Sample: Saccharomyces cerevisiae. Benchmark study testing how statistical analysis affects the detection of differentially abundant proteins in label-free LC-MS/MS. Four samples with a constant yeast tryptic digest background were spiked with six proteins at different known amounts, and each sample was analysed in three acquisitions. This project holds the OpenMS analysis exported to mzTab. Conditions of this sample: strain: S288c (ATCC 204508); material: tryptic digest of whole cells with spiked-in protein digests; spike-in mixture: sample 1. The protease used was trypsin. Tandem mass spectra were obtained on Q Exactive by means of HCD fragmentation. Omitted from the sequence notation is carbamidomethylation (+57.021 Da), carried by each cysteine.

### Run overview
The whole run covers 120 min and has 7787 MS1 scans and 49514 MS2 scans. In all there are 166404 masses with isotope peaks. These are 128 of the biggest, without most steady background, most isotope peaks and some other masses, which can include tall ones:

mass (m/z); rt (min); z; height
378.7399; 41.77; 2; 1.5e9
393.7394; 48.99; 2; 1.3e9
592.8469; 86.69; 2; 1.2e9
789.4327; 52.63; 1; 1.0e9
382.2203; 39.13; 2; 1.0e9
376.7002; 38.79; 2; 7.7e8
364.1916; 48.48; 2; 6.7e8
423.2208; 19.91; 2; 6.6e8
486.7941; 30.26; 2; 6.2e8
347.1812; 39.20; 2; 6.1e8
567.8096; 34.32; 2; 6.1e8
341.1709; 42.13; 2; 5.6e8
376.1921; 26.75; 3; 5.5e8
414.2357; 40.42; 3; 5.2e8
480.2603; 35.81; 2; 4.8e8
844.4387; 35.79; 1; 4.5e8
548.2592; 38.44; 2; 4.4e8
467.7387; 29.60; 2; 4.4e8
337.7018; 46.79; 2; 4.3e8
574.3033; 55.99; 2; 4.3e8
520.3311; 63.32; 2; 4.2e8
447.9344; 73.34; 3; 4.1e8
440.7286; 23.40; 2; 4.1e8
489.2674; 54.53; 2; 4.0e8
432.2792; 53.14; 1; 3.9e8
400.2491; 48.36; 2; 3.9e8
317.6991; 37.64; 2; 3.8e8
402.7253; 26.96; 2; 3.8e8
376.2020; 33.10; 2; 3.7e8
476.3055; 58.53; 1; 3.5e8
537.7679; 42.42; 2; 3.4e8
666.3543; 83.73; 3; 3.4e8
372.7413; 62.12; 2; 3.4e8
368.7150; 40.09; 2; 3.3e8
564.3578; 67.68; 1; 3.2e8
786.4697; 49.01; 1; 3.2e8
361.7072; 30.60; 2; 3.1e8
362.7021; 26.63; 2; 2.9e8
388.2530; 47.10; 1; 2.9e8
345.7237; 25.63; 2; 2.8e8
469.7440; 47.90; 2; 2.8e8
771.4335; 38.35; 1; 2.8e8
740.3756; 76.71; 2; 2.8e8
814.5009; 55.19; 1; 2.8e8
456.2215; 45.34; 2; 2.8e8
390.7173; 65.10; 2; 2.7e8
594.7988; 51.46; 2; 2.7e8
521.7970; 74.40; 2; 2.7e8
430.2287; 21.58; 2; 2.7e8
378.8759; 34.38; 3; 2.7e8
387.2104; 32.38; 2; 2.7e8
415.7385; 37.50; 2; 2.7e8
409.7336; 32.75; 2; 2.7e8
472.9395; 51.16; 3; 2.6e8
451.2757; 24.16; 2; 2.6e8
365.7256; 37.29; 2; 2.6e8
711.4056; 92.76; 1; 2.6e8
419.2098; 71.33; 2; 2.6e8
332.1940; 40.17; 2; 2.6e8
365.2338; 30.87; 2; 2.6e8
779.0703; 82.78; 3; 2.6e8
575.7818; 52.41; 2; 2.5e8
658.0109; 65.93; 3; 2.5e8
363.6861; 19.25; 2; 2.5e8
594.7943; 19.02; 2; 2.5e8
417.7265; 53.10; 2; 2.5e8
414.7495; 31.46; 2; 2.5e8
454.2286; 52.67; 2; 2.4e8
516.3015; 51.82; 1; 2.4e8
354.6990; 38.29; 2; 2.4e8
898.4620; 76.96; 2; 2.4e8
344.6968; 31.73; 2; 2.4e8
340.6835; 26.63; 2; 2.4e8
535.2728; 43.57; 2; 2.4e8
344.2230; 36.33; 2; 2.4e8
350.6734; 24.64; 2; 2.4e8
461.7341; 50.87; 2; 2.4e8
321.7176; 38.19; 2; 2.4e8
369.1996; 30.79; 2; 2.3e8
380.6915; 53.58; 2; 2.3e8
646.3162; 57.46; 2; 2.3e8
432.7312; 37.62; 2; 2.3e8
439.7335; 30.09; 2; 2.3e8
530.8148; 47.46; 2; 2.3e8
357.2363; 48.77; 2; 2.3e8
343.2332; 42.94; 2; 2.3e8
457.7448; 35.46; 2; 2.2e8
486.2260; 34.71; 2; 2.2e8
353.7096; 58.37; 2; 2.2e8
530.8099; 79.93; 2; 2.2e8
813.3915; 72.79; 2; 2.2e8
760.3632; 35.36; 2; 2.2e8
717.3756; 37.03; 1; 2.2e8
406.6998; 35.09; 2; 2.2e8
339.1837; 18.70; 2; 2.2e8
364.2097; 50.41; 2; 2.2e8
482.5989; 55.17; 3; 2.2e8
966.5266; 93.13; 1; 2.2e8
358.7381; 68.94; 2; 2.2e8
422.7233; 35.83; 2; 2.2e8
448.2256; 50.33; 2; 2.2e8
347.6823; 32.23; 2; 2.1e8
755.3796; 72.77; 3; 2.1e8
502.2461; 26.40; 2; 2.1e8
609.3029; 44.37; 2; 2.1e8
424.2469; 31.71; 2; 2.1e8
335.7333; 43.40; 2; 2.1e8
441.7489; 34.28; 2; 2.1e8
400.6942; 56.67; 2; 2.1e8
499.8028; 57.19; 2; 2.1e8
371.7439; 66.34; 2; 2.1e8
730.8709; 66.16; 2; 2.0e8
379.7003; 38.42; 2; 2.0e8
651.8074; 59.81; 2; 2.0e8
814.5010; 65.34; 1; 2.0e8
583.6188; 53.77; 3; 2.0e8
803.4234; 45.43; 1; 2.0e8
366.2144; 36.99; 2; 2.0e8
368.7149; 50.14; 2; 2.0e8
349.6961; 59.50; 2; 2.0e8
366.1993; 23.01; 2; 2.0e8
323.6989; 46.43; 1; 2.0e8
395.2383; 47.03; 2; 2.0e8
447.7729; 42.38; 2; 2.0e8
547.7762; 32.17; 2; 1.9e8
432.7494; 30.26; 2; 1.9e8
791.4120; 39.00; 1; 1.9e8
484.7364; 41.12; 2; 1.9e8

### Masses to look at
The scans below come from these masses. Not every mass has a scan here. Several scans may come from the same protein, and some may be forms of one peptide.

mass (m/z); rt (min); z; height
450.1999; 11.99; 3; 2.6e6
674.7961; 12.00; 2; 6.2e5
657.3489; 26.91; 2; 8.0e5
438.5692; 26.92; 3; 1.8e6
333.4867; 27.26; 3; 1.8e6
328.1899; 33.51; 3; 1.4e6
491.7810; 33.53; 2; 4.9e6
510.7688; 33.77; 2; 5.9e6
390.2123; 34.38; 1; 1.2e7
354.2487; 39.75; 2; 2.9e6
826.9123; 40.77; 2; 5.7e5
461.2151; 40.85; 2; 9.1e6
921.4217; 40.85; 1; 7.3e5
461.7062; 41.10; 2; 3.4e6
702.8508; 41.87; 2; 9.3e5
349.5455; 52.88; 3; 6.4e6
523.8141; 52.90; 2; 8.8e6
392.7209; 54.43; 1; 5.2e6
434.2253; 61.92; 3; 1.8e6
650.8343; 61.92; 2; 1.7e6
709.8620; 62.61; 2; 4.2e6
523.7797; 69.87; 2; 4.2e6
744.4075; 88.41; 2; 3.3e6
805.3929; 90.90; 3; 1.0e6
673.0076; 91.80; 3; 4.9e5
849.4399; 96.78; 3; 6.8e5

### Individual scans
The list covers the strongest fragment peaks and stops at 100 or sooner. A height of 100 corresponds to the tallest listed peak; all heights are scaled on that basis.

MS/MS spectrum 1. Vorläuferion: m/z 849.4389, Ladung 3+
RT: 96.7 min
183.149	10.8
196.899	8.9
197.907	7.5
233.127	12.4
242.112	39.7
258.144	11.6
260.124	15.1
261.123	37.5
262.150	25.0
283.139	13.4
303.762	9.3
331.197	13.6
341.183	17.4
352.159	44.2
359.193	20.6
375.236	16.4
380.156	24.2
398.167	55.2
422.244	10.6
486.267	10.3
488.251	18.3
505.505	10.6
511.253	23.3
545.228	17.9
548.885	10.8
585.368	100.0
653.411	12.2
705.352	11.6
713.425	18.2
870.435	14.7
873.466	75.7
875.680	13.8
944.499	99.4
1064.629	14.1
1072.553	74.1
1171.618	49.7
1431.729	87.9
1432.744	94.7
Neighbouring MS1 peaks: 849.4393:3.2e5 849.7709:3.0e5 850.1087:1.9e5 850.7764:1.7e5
Match: TSAVVFPGGADLPYVQACQPIISR
ID confidence: 0.90
Other candidates: none
Fragment matches: 233.13 [PY-CO internal]; 242.11 [b3-H2O+]; 258.14 [SAV internal]; 260.12 [b3+]; 261.12 [PY internal]; 262.15 [y2+]; 283.14 [PGGA internal]; 331.20 [a4+]; 341.18 [b4-H2O+]; 359.19 [b4+]; 375.24 [y3+]; 398.17 [PGGAD internal]; 488.25 [PYVQ internal]; 511.25 [PGGADL internal]; 585.37 [y5+]; 713.43 [y6+]; 873.47 [y7+]; 944.50 [y8+]; 1072.55 [y9+]; 1171.62 [y10+]; 1431.73 [y12+]; 1432.74 [y12+ M+1]

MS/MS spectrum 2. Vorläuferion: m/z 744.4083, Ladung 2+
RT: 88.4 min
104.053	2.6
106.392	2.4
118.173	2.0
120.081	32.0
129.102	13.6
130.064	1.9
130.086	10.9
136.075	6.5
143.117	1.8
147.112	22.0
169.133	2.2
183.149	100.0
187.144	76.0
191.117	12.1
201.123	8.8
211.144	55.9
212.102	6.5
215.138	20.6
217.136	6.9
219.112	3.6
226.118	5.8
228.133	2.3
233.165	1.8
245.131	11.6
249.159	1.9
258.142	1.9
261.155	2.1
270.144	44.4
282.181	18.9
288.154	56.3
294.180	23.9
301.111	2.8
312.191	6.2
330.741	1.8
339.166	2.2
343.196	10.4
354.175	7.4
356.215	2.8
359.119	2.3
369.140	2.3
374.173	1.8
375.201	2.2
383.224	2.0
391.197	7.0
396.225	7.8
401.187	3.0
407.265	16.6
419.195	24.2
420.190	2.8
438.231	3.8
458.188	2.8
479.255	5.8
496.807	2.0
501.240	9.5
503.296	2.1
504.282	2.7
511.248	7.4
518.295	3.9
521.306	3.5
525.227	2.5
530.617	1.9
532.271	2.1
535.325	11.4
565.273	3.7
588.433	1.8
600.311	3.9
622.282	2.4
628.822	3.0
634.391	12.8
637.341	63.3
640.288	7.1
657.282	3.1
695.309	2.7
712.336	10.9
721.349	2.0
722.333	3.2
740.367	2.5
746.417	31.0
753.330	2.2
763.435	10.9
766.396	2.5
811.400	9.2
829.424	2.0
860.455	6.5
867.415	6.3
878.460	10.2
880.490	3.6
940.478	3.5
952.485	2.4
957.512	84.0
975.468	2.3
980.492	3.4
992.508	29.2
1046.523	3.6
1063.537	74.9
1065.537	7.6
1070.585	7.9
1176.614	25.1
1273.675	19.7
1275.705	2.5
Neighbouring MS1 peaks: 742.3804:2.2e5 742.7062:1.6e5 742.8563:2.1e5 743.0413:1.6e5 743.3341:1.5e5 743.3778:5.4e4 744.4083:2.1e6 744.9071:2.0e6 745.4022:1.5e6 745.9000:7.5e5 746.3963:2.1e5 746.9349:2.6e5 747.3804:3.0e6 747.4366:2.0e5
Match: TLPLANDEVQLFK
ID confidence: 0.99
Other candidates: none
Fragment matches: 120.08 [F immonium]; 129.10 [y1-H2O+]; 130.09 [y1-NH3+]; 147.11 [y1+]; 183.15 [LP-CO internal]; 187.14 [a2+]; 211.14 [LP internal]; 215.14 [b2+]; 228.13 [VQ internal]; 282.18 [PLA internal]; 294.18 [y2+]; 312.19 [b3+]; 359.12 [NDE internal]; 396.23 [PLAN internal]; 407.27 [y3+]; 458.19 [NDEV internal]; 511.25 [PLAND internal]; 518.30 [y4-NH3+]; 532.27 [y9++]; 535.33 [y4+]; 628.82 [y11-NH3++]; 634.39 [y5+]; 637.34 [y11++]; 640.29 [PLANDE internal]; 763.44 [y6+]; 860.46 [y7-H2O+]; 878.46 [y7+]; 975.47 [y8-NH3+]; 992.51 [y8+]; 1046.52 [y9-NH3+]; 1063.54 [y9+]; 1176.61 [y10+]; 1273.68 [y11+]

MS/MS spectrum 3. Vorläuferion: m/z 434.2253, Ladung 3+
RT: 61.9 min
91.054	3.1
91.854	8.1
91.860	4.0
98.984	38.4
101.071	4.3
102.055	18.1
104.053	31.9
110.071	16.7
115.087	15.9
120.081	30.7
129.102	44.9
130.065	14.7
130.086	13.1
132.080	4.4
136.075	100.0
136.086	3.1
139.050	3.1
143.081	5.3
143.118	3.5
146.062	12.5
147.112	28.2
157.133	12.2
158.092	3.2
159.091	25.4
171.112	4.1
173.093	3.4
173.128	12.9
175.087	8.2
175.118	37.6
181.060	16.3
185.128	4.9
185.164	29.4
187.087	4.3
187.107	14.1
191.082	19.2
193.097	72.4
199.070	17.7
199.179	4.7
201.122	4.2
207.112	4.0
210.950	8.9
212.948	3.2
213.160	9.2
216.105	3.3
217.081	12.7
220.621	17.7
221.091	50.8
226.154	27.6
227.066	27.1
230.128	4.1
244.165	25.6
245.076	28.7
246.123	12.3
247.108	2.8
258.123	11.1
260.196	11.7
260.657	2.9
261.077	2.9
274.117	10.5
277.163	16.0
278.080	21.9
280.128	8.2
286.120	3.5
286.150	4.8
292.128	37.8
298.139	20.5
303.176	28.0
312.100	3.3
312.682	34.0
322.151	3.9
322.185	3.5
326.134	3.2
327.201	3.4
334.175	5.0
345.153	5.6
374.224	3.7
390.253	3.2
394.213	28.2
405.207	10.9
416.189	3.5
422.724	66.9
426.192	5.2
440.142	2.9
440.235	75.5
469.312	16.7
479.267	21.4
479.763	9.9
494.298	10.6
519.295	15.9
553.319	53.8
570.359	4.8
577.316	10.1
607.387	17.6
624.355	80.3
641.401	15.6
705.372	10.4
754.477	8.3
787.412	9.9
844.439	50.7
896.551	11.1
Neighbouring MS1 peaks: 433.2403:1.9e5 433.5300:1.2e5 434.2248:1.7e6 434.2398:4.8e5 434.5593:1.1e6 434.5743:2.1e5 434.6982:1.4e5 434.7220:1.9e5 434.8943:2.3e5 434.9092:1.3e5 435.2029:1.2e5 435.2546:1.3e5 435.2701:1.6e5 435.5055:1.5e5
Match: EDVIGYALHQR
ID confidence: 0.99
Other candidates: none
Fragment matches: 101.07 [Q immonium]; 102.06 [a1+]; 110.07 [H immonium]; 136.08 [Y immonium]; 143.12 [IG-CO internal]; 157.13 [AL-CO internal]; 158.09 [y1-NH3+]; 171.11 [IG internal]; 175.12 [y1+]; 185.13 [AL internal]; 185.16 [VI-CO internal]; 193.10 [GY-CO internal]; 213.16 [VI internal]; 217.08 [a2+]; 220.62 [y3++]; 221.09 [GY internal]; 227.07 [b2-H2O+]; 245.08 [b2+]; 277.16 [y4++]; 286.15 [y2-NH3+]; 292.13 [GYA internal]; 303.18 [y2+]; 312.68 [y5++]; 322.19 [ALH internal]; 326.13 [b3-H2O+]; 334.18 [IGY internal]; 394.21 [y6++]; 422.72 [y7++]; 440.24 [y3+]; 479.27 [y8++]; 553.32 [y4+]; 624.36 [y5+]; 787.41 [y6+]; 844.44 [y7+]

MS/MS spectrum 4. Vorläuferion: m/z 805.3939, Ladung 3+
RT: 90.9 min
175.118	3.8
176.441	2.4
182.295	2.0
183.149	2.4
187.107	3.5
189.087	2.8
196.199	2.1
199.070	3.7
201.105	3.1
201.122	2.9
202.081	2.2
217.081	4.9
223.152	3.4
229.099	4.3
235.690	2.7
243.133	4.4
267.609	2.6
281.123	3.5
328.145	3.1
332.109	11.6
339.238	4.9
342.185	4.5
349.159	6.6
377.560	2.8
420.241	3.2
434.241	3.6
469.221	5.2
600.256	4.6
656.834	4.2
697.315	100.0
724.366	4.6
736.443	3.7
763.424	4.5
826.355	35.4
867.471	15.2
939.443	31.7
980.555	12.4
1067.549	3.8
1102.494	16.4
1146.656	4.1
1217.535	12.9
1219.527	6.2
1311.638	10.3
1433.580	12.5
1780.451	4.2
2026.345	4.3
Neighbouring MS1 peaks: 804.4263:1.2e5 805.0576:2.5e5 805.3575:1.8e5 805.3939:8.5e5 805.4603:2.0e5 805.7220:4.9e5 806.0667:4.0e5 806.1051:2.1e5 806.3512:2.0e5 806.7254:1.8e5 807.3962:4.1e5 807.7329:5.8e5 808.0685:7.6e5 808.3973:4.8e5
Match: MPLKPNSVISEDYLEPMMYR isolated at M+1
ID confidence: 0.99
Other candidates: none
Fragment matches: 175.12 [y1+]; 187.11 [SV internal]; 189.09 [SE-CO internal]; 199.07 [SE-H2O internal]; 201.11 [a2+]; 201.12 [IS internal]; 202.08 [NS internal]; 217.08 [SE internal]; 229.10 [b2+]; 243.13 [LE internal]; 332.11 [SED internal]; 339.24 [PLK internal]; 342.19 [b3+]; 349.16 [y5++]; 434.24 [b8++]; 469.22 [y3+]; 600.26 [y4+]; 697.32 [y5+]; 826.36 [y6+]; 867.47 [b8+]; 939.44 [y7+]; 980.56 [b9+]; 1102.49 [y8+]; 1217.54 [y9+]; 1311.64 [b12+]; 1433.58 [y11+]

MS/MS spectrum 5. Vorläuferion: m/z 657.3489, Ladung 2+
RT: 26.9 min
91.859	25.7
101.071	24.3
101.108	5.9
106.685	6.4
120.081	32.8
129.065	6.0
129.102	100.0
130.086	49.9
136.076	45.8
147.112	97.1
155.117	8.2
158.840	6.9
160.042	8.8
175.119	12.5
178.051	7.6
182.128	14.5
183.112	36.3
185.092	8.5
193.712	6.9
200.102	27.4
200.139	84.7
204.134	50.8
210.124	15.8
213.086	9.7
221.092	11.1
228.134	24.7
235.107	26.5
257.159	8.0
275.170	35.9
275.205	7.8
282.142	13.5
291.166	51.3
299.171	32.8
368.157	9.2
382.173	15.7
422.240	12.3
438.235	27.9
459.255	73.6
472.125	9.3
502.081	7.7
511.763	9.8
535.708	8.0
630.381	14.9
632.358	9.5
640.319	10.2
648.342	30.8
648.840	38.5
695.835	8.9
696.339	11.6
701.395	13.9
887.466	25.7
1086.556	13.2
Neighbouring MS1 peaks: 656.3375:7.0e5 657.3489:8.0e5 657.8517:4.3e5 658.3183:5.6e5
Match: QVAQWNKPSQK
ID confidence: 0.99
Other candidates: none
Fragment matches: 101.07 [a1+]; 101.11 [K immonium]; 129.10 [y1-H2O+]; 130.09 [y1-NH3+]; 147.11 [y1+]; 185.09 [PS internal]; 200.10 [AQ internal]; 200.14 [a2+]; 210.12 [b2-H2O+]; 228.13 [b2+]; 257.16 [y2-H2O+]; 275.17 [y2+]; 282.14 [b3-NH3+]; 299.17 [b3+]; 459.26 [y4+]; 648.34 [p-H2O++]; 648.84 [p-NH3++]; 701.40 [y6+]; 887.47 [y7+]; 1086.56 [y9+]

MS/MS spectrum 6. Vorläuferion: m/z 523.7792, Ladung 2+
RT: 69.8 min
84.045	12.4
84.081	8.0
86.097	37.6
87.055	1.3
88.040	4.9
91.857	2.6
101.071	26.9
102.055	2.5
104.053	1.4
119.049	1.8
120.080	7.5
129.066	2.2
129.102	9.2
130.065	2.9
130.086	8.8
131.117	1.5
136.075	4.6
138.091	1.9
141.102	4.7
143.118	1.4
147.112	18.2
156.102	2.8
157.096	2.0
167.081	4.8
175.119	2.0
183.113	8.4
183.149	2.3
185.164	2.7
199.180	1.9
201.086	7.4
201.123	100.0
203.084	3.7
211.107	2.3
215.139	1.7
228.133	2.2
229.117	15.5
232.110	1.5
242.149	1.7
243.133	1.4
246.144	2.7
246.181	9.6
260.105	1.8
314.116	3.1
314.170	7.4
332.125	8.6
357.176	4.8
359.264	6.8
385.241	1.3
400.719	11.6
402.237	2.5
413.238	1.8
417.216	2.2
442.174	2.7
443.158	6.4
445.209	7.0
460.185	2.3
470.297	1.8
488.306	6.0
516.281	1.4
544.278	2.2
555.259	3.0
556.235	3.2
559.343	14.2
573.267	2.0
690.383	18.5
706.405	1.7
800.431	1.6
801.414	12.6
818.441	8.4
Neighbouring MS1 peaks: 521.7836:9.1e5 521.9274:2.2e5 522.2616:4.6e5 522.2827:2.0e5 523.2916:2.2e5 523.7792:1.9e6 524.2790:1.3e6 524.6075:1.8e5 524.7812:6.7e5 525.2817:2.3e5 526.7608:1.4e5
Match: DLQMAELVK
ID confidence: 0.99
Other candidates: none
Fragment matches: 84.05 [E-H2O immonium]; 84.08 [K-NH3 immonium]; 86.10 [L/I immonium]; 88.04 [a1+]; 101.07 [Q immonium]; 102.06 [E immonium]; 104.05 [M immonium]; 129.10 [y1-H2O+]; 130.09 [y1-NH3+]; 147.11 [y1+]; 201.09 [AE internal]; 201.12 [a2+]; 203.08 [MA internal]; 211.11 [b2-H2O+]; 215.14 [EL-CO internal]; 229.12 [b2+]; 232.11 [QM-CO internal]; 242.15 [LQ internal]; 243.13 [EL internal]; 246.18 [y2+]; 260.11 [QM internal]; 314.12 [MAE-H2O internal]; 314.17 [AEL internal]; 332.13 [MAE internal]; 357.18 [b3+]; 359.26 [y3+]; 400.72 [y7-H2O++]; 413.24 [AELV internal]; 445.21 [MAEL internal]; 460.19 [QMAE internal]; 470.30 [y4-H2O+]; 488.31 [y4+]; 559.34 [y5+]; 690.38 [y6+]; 800.43 [y7-H2O+]; 801.41 [y7-NH3+]; 818.44 [y7+]

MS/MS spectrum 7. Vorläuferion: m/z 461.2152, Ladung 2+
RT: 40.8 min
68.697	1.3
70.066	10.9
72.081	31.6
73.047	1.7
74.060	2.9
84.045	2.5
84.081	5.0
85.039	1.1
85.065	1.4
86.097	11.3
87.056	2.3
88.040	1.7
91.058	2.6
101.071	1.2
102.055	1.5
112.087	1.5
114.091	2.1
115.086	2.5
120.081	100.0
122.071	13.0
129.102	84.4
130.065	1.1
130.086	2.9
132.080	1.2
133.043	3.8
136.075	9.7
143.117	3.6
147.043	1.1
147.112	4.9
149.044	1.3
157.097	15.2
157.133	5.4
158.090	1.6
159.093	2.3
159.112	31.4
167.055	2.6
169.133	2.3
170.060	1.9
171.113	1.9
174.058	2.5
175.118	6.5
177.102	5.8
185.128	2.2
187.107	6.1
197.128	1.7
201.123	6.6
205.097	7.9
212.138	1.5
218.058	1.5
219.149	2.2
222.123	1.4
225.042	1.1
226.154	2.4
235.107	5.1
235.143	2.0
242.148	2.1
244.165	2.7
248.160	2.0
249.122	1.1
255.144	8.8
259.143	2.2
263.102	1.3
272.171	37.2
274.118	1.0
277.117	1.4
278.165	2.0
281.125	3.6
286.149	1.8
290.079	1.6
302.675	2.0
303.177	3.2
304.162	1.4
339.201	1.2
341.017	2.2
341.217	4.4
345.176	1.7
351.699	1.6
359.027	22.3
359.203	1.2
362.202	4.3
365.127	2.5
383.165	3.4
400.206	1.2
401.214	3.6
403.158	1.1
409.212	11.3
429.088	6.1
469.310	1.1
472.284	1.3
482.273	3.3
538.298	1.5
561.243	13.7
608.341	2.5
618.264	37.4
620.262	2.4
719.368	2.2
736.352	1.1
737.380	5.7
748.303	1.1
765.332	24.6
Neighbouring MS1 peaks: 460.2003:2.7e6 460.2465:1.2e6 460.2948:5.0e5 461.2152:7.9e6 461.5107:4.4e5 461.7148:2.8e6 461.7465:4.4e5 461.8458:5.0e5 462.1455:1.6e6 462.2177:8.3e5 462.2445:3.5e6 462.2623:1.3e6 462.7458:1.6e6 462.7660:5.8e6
Match: GVFGCEPR
ID confidence: 0.99
Other candidates: none
Fragment matches: 70.07 [P immonium]; 72.08 [V immonium]; 84.05 [E-H2O immonium]; 102.06 [E immonium]; 112.09 [R-NH3 immonium]; 120.08 [F immonium]; 129.10 [a2+]; 133.04 [C(cam) immonium]; 157.10 [b2+]; 158.09 [y1-NH3+]; 175.12 [y1+]; 177.10 [FG-CO internal]; 205.10 [FG internal]; 218.06 [GC internal]; 255.14 [y2-NH3+]; 272.17 [y2+]; 281.13 [y4++]; 290.08 [CE internal]; 304.16 [b3+]; 365.13 [FGC internal]; 383.17 [y6++]; 401.21 [y3+]; 561.24 [y4+]; 618.26 [y5+]; 748.30 [y6-NH3+]; 765.33 [y6+]

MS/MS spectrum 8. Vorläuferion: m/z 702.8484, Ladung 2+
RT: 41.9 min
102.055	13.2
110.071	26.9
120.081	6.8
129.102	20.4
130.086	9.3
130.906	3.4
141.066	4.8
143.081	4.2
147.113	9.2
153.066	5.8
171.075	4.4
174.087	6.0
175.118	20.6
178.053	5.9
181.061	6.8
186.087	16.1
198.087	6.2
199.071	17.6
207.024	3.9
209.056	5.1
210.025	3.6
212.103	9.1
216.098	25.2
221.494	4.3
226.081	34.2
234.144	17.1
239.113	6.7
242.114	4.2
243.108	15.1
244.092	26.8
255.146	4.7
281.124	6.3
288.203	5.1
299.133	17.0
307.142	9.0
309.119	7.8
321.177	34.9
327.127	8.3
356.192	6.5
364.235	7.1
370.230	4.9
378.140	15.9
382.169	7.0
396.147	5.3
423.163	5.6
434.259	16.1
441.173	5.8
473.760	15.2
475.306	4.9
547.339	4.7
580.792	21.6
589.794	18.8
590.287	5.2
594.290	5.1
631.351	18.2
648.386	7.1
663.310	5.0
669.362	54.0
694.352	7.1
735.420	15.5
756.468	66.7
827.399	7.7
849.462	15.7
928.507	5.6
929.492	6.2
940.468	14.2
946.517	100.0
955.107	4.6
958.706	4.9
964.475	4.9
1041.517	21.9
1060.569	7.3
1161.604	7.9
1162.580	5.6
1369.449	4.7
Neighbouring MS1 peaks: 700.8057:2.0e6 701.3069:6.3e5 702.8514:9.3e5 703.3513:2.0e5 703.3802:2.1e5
Match: ENTNPNSTLLSSK
ID confidence: 0.99
Other candidates: none
Fragment matches: 102.06 [a1+]; 129.10 [y1-H2O+]; 130.09 [y1-NH3+]; 147.11 [y1+]; 212.10 [NP internal]; 216.10 [a2+]; 226.08 [b2-H2O+]; 234.14 [y2+]; 244.09 [b2+]; 281.12 [PNS-H2O internal]; 299.13 [PNS internal]; 321.18 [y3+]; 327.13 [b3-H2O+]; 434.26 [y4+]; 441.17 [b4-H2O+]; 473.76 [y9++]; 547.34 [y5+]; 648.39 [y6+]; 735.42 [y7+]; 849.46 [y8+]; 928.51 [y9-H2O+]; 929.49 [y9-NH3+]; 946.52 [y9+]; 1060.57 [y10+]; 1161.60 [y11+]

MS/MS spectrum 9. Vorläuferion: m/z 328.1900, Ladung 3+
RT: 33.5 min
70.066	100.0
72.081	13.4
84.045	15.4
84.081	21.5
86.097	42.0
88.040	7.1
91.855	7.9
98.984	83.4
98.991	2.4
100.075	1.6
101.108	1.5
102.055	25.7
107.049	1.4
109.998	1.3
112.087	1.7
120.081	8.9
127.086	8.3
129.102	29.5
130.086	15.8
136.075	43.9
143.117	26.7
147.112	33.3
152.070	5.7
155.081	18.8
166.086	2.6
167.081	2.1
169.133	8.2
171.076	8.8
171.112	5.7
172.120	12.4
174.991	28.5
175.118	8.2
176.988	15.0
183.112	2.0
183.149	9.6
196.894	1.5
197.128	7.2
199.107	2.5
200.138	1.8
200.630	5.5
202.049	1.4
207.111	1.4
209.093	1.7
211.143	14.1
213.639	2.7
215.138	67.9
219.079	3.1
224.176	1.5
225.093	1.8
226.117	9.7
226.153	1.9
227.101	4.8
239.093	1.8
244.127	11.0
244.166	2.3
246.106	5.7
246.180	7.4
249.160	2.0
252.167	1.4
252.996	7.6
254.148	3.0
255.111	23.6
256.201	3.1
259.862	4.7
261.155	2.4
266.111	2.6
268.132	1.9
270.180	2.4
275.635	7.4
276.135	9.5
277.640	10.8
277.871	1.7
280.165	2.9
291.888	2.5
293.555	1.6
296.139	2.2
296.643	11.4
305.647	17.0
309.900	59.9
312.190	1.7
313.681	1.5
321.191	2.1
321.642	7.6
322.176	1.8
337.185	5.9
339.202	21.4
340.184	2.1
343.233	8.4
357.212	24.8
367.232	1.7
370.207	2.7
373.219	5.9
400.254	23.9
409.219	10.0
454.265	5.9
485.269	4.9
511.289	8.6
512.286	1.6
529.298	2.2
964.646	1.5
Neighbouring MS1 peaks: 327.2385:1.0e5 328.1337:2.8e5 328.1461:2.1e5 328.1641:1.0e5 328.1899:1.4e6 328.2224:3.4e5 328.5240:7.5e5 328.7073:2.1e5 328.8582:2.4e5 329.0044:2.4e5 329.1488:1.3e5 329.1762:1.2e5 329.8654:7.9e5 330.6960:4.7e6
Match: DKLPEGPVK
ID confidence: 0.99
Other candidates: none
Fragment matches: 70.07 [P immonium]; 72.08 [V immonium]; 84.05 [E-H2O immonium]; 84.08 [K-NH3 immonium]; 86.10 [L/I immonium]; 88.04 [a1+]; 101.11 [K immonium]; 102.06 [E immonium]; 129.10 [y1-H2O+]; 130.09 [y1-NH3+]; 147.11 [y1+]; 172.12 [y3++]; 200.63 [y4++]; 226.12 [b2-H2O+]; 227.10 [b2-NH3+]; 244.13 [b2+]; 246.18 [y2+]; 254.15 [GPV internal]; 313.68 [y6++]; 339.20 [b3-H2O+]; 340.18 [b3-NH3+]; 343.23 [y3+]; 357.21 [b3+]; 400.25 [y4+]; 454.27 [b4+]; 511.29 [y5-H2O+]; 529.30 [y5+]

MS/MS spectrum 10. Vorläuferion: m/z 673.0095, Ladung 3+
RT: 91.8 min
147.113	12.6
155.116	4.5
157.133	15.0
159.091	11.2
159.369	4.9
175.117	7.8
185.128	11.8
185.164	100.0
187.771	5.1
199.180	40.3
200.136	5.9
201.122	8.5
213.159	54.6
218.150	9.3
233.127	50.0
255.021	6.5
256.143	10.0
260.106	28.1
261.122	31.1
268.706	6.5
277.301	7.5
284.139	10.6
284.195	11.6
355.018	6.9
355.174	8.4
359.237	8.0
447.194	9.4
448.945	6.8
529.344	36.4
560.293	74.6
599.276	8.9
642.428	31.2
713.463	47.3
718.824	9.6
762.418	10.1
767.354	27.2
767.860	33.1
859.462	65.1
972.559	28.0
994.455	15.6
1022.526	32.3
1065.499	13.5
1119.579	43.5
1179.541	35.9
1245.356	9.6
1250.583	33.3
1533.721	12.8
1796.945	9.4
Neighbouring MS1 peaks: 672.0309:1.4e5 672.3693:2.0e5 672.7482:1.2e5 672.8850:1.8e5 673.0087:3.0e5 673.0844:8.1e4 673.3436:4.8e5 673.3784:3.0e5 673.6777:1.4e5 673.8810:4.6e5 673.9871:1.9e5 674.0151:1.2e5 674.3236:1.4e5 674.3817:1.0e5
Match: VIAISPWANATFFHEGEK
ID confidence: 0.99
Other candidates: none
Fragment matches: 147.11 [y1+]; 159.09 [W immonium]; 185.16 [a2+]; 213.16 [b2+]; 284.20 [b3+]; 355.17 [PWA internal]; 599.28 [y5+]; 718.82 [y12++]; 767.35 [y13++]; 767.86 [y13++ M+1]; 994.46 [y8+]; 1065.50 [y9+]; 1179.54 [y10+]; 1250.58 [y11+]; 1533.72 [y13+]

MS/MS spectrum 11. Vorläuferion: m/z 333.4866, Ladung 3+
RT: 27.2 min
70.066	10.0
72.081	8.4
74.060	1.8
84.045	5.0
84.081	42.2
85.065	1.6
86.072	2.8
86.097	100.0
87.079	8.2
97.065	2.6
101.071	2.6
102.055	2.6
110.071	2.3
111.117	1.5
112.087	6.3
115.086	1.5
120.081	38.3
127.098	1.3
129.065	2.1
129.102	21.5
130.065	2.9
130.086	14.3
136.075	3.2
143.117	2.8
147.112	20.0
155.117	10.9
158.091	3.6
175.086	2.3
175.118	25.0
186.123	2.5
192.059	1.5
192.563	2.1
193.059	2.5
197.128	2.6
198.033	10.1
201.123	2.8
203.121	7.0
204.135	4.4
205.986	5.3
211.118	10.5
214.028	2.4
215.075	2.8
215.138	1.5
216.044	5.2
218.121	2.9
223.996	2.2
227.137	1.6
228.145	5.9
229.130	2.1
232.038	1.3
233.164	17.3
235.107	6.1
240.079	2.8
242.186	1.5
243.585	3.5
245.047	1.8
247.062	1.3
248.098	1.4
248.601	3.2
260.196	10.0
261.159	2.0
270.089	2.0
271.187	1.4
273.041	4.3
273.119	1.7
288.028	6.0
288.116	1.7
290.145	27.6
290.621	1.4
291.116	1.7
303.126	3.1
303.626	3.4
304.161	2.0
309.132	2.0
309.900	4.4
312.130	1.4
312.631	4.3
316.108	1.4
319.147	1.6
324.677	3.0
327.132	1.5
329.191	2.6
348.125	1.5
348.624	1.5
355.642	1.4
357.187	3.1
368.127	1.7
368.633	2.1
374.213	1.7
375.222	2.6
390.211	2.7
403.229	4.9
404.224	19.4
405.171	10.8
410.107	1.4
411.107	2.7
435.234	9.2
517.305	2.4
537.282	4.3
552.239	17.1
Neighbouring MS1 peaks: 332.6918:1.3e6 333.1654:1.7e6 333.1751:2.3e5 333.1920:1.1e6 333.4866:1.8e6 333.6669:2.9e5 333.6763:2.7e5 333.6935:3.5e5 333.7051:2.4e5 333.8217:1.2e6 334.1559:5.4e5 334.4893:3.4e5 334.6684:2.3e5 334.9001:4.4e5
Match: unidentified

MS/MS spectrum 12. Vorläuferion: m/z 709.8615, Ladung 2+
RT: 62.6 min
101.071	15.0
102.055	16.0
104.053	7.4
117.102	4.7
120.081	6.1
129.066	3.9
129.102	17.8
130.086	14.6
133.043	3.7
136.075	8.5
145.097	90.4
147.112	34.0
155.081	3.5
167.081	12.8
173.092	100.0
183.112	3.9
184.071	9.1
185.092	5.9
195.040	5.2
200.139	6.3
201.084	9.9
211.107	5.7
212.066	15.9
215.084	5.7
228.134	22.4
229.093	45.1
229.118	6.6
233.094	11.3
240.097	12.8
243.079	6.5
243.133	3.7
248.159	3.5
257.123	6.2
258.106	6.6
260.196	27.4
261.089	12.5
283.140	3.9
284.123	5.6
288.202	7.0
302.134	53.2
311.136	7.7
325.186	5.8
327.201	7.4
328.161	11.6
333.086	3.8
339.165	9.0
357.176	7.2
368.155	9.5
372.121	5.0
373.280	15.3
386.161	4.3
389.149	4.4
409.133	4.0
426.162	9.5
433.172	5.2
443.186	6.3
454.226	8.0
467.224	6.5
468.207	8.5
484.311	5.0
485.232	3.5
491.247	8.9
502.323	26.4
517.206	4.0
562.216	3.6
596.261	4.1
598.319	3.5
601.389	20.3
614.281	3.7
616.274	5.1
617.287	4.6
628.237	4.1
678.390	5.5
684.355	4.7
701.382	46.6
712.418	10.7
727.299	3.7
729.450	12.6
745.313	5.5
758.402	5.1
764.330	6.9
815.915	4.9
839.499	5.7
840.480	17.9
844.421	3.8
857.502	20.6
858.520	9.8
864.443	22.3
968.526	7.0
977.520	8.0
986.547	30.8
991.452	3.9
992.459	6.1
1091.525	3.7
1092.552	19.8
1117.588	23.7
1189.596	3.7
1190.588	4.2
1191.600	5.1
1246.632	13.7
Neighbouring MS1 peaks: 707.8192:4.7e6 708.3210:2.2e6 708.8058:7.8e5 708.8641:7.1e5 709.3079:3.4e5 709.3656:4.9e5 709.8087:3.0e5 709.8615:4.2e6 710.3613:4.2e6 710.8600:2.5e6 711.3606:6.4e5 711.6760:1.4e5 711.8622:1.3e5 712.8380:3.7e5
Match: TAEMEQQVEILK
ID confidence: 0.99
Other candidates: none
Fragment matches: 101.07 [Q immonium]; 102.06 [E immonium]; 104.05 [M immonium]; 129.10 [y1-H2O+]; 130.09 [y1-NH3+]; 145.10 [a2+]; 147.11 [y1+]; 155.08 [b2-H2O+]; 173.09 [b2+]; 200.14 [QV-CO internal]; 201.08 [AE internal]; 211.11 [VE-H2O internal]; 228.13 [QV internal]; 229.12 [VE internal]; 233.09 [EM-CO internal]; 240.10 [EQ-H2O internal]; 243.08 [EM-H2O internal]; 243.13 [EI internal]; 257.12 [QQ internal]; 258.11 [EQ internal]; 260.20 [y2+]; 261.09 [EM internal]; 284.12 [b3-H2O+]; 302.13 [b3+]; 339.17 [QVE-H2O internal]; 357.18 [QVE internal]; 373.28 [y3+]; 389.15 [MEQ internal]; 433.17 [b4+]; 484.31 [y4-H2O+]; 485.23 [EQQV internal]; 502.32 [y4+]; 517.21 [MEQQ internal]; 562.22 [b5+]; 601.39 [y5+]; 712.42 [y6-NH3+]; 729.45 [y6+]; 839.50 [y7-H2O+]; 840.48 [y7-NH3+]; 857.50 [y7+]; 986.55 [y8+]; 1117.59 [y9+]; 1246.63 [y10+]

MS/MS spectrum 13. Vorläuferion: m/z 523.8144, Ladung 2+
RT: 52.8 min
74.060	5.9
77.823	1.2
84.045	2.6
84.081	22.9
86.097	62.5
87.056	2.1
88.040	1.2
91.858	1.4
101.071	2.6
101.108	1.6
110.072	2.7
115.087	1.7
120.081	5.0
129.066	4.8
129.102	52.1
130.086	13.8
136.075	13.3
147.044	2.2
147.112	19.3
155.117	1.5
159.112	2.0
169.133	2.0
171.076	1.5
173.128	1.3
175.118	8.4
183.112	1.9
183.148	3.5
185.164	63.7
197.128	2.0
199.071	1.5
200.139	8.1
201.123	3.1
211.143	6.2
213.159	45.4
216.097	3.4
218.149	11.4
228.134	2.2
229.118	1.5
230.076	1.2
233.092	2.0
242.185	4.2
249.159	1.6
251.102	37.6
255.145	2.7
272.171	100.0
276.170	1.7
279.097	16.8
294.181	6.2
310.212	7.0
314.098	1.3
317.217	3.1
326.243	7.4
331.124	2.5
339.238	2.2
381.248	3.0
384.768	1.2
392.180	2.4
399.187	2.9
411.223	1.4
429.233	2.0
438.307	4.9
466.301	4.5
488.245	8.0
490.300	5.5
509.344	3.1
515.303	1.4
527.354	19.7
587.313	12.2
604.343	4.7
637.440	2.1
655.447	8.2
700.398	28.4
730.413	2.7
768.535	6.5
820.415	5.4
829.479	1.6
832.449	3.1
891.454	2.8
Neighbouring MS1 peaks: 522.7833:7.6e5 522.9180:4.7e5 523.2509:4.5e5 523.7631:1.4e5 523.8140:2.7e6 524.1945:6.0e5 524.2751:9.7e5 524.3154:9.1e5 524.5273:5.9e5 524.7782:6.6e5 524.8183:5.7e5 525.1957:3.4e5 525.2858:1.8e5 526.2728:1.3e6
Match: DYLKPLVAK
ID confidence: 0.99
Other candidates: none
Fragment matches: 84.08 [K-NH3 immonium]; 86.10 [L/I immonium]; 88.04 [a1+]; 101.11 [K immonium]; 129.10 [y1-H2O+]; 130.09 [y1-NH3+]; 136.08 [Y immonium]; 147.11 [y1+]; 200.14 [y2-H2O+]; 201.12 [y2-NH3+]; 218.15 [y2+]; 251.10 [a2+]; 279.10 [b2+]; 310.21 [PLV internal]; 317.22 [y3+]; 339.24 [LKP internal]; 381.25 [PLVA internal]; 384.77 [y7++]; 392.18 [b3+]; 438.31 [KPLV internal]; 466.30 [y8++]; 515.30 [p-NH3++]; 527.35 [y5+]; 655.45 [y6+]; 730.41 [b6+]; 768.54 [y7+]; 829.48 [b7+]

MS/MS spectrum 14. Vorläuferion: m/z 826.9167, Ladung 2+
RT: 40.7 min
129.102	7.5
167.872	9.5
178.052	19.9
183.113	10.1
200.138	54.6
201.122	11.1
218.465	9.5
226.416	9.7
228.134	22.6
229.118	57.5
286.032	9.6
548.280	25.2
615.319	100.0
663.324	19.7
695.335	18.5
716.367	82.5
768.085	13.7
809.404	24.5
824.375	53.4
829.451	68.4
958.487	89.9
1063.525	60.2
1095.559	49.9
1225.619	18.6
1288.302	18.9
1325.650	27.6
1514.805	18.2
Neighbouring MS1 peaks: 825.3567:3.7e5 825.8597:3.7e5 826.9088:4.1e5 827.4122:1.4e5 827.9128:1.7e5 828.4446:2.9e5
Match: VEVTEHELTPSQQR
ID confidence: 0.99
Other candidates: none
Fragment matches: 201.12 [a2+]; 229.12 [b2+]; 548.28 [y9++]; 615.32 [y5+]; 663.32 [y11++]; 695.34 [b6+]; 716.37 [y6+]; 824.38 [b7+]; 829.45 [y7+]; 958.49 [y8+]; 1095.56 [y9+]; 1325.65 [y11+]

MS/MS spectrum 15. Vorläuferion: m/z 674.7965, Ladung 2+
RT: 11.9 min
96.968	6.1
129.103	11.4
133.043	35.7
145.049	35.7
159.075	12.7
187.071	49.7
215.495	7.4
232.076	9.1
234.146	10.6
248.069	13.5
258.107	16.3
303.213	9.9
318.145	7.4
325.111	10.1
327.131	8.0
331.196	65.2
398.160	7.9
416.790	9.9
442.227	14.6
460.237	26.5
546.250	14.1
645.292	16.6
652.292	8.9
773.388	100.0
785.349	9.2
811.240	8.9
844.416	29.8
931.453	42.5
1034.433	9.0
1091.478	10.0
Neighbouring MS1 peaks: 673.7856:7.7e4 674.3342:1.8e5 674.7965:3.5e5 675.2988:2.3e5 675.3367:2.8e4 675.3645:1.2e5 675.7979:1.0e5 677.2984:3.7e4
Match: DAACSAPSNGDRK
ID confidence: 0.99
Other candidates: none
Fragment matches: 129.10 [y1-H2O+]; 133.04 [C(cam) immonium]; 159.08 [a2+]; 187.07 [b2+]; 232.08 [AC internal]; 248.07 [CS internal]; 258.11 [b3+]; 303.21 [y2+]; 546.25 [y10++]; 773.39 [y7+]; 844.42 [y8+]; 931.45 [y9+]; 1091.48 [y10+]

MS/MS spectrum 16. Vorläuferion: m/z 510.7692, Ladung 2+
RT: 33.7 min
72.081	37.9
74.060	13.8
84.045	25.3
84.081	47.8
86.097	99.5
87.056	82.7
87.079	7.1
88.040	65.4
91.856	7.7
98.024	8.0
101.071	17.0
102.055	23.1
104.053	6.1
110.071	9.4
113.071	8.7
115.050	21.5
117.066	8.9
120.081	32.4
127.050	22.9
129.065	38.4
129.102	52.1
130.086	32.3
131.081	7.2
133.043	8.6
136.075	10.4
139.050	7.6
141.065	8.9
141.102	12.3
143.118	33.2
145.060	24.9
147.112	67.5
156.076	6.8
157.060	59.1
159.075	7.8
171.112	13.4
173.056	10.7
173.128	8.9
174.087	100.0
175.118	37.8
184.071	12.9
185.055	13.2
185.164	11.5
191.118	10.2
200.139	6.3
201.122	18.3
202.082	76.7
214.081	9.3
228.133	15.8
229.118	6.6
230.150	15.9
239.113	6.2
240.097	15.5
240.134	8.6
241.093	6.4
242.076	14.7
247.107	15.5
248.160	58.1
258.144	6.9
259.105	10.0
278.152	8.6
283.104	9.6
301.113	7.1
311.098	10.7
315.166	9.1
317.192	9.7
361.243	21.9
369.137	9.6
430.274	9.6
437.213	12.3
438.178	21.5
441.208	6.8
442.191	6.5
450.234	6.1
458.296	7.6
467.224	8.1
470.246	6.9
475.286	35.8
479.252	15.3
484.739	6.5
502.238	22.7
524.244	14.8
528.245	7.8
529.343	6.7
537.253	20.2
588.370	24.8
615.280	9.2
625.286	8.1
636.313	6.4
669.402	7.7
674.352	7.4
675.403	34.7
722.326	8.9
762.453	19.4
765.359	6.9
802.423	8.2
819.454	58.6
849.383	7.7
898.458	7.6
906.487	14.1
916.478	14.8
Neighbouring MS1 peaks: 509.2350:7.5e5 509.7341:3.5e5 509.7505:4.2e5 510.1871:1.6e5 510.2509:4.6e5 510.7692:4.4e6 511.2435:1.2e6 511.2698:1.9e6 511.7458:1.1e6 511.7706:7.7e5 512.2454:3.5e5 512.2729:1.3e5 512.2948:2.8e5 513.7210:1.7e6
Match: NSGSSLNLTK
ID confidence: 0.99
Other candidates: none
Fragment matches: 74.06 [T immonium]; 84.08 [K-NH3 immonium]; 86.10 [L/I immonium]; 87.06 [a1+]; 117.07 [SG-CO internal]; 127.05 [SG-H2O internal]; 129.10 [y1-H2O+]; 130.09 [y1-NH3+]; 145.06 [SG internal]; 147.11 [y1+]; 173.13 [SL-CO internal]; 174.09 [a2+]; 184.07 [b2-H2O+]; 185.06 [b2-NH3+]; 200.14 [LN-CO internal]; 201.12 [SL internal]; 202.08 [b2+]; 228.13 [LN internal]; 230.15 [y2-H2O+]; 241.09 [b3-H2O+]; 242.08 [b3-NH3+]; 248.16 [y2+]; 259.11 [b3+]; 315.17 [SLN internal]; 361.24 [y3+]; 475.29 [y4+]; 528.25 [b6-H2O+]; 588.37 [y5+]; 675.40 [y6+]; 802.42 [y8-NH3+]; 819.45 [y8+]; 906.49 [y9+]

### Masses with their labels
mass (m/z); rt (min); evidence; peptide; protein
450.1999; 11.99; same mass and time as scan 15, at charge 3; DAACSAPSNGDRK; HEM2
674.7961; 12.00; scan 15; DAACSAPSNGDRK; HEM2
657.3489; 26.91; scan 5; QVAQWNKPSQK; ERB1
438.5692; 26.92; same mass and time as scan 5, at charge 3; QVAQWNKPSQK; ERB1
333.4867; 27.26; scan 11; not assigned; -
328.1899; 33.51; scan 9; DKLPEGPVK; YNL134C
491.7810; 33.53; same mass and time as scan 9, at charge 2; DKLPEGPVK; YNL134C
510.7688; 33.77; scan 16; NSGSSLNLTK; ERB1
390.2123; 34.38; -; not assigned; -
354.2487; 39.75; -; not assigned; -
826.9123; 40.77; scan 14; VEVTEHELTPSQQR; MRPL33
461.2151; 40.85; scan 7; GVFGCEPR; SSH1
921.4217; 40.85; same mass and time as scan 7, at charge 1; GVFGCEPR; SSH1
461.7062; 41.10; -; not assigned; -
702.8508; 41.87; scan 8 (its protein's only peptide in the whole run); ENTNPNSTLLSSK; HSF1 (rests on one peptide)
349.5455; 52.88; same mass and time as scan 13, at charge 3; DYLKPLVAK; HEM2
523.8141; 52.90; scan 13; DYLKPLVAK; HEM2
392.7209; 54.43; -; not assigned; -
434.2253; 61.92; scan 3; EDVIGYALHQR; BCH1
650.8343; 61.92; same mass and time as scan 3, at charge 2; EDVIGYALHQR; BCH1
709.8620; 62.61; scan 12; TAEMEQQVEILK; SLA2
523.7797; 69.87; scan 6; DLQMAELVK; SLA2
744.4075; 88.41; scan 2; TLPLANDEVQLFK; SLA2
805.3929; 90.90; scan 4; MPLKPNSVISEDYLEPMMYR isolated at M+1; GPI17
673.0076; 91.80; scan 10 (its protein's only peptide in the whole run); VIAISPWANATFFHEGEK; SAY1 (rests on one peptide)
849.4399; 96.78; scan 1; TSAVVFPGGADLPYVQACQPIISR; BPL1

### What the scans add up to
- Scans 2, 6 and 12: 3 peptides of Protein SLA2 (SLA2, P33338). These scans cover residues 50-62, 527-535 and 931-942 of its 968 residues.
- Scans 5 and 16: 2 peptides of Ribosome biogenesis protein ERB1 (ERB1, Q04660). These scans cover residues 209-218 and 571-581 of its 807 residues.
- Scans 13 and 15: 2 peptides of Delta-aminolevulinic acid dehydratase (HEM2, P05373). These scans cover residues 73-81 and 221-233 of its 342 residues.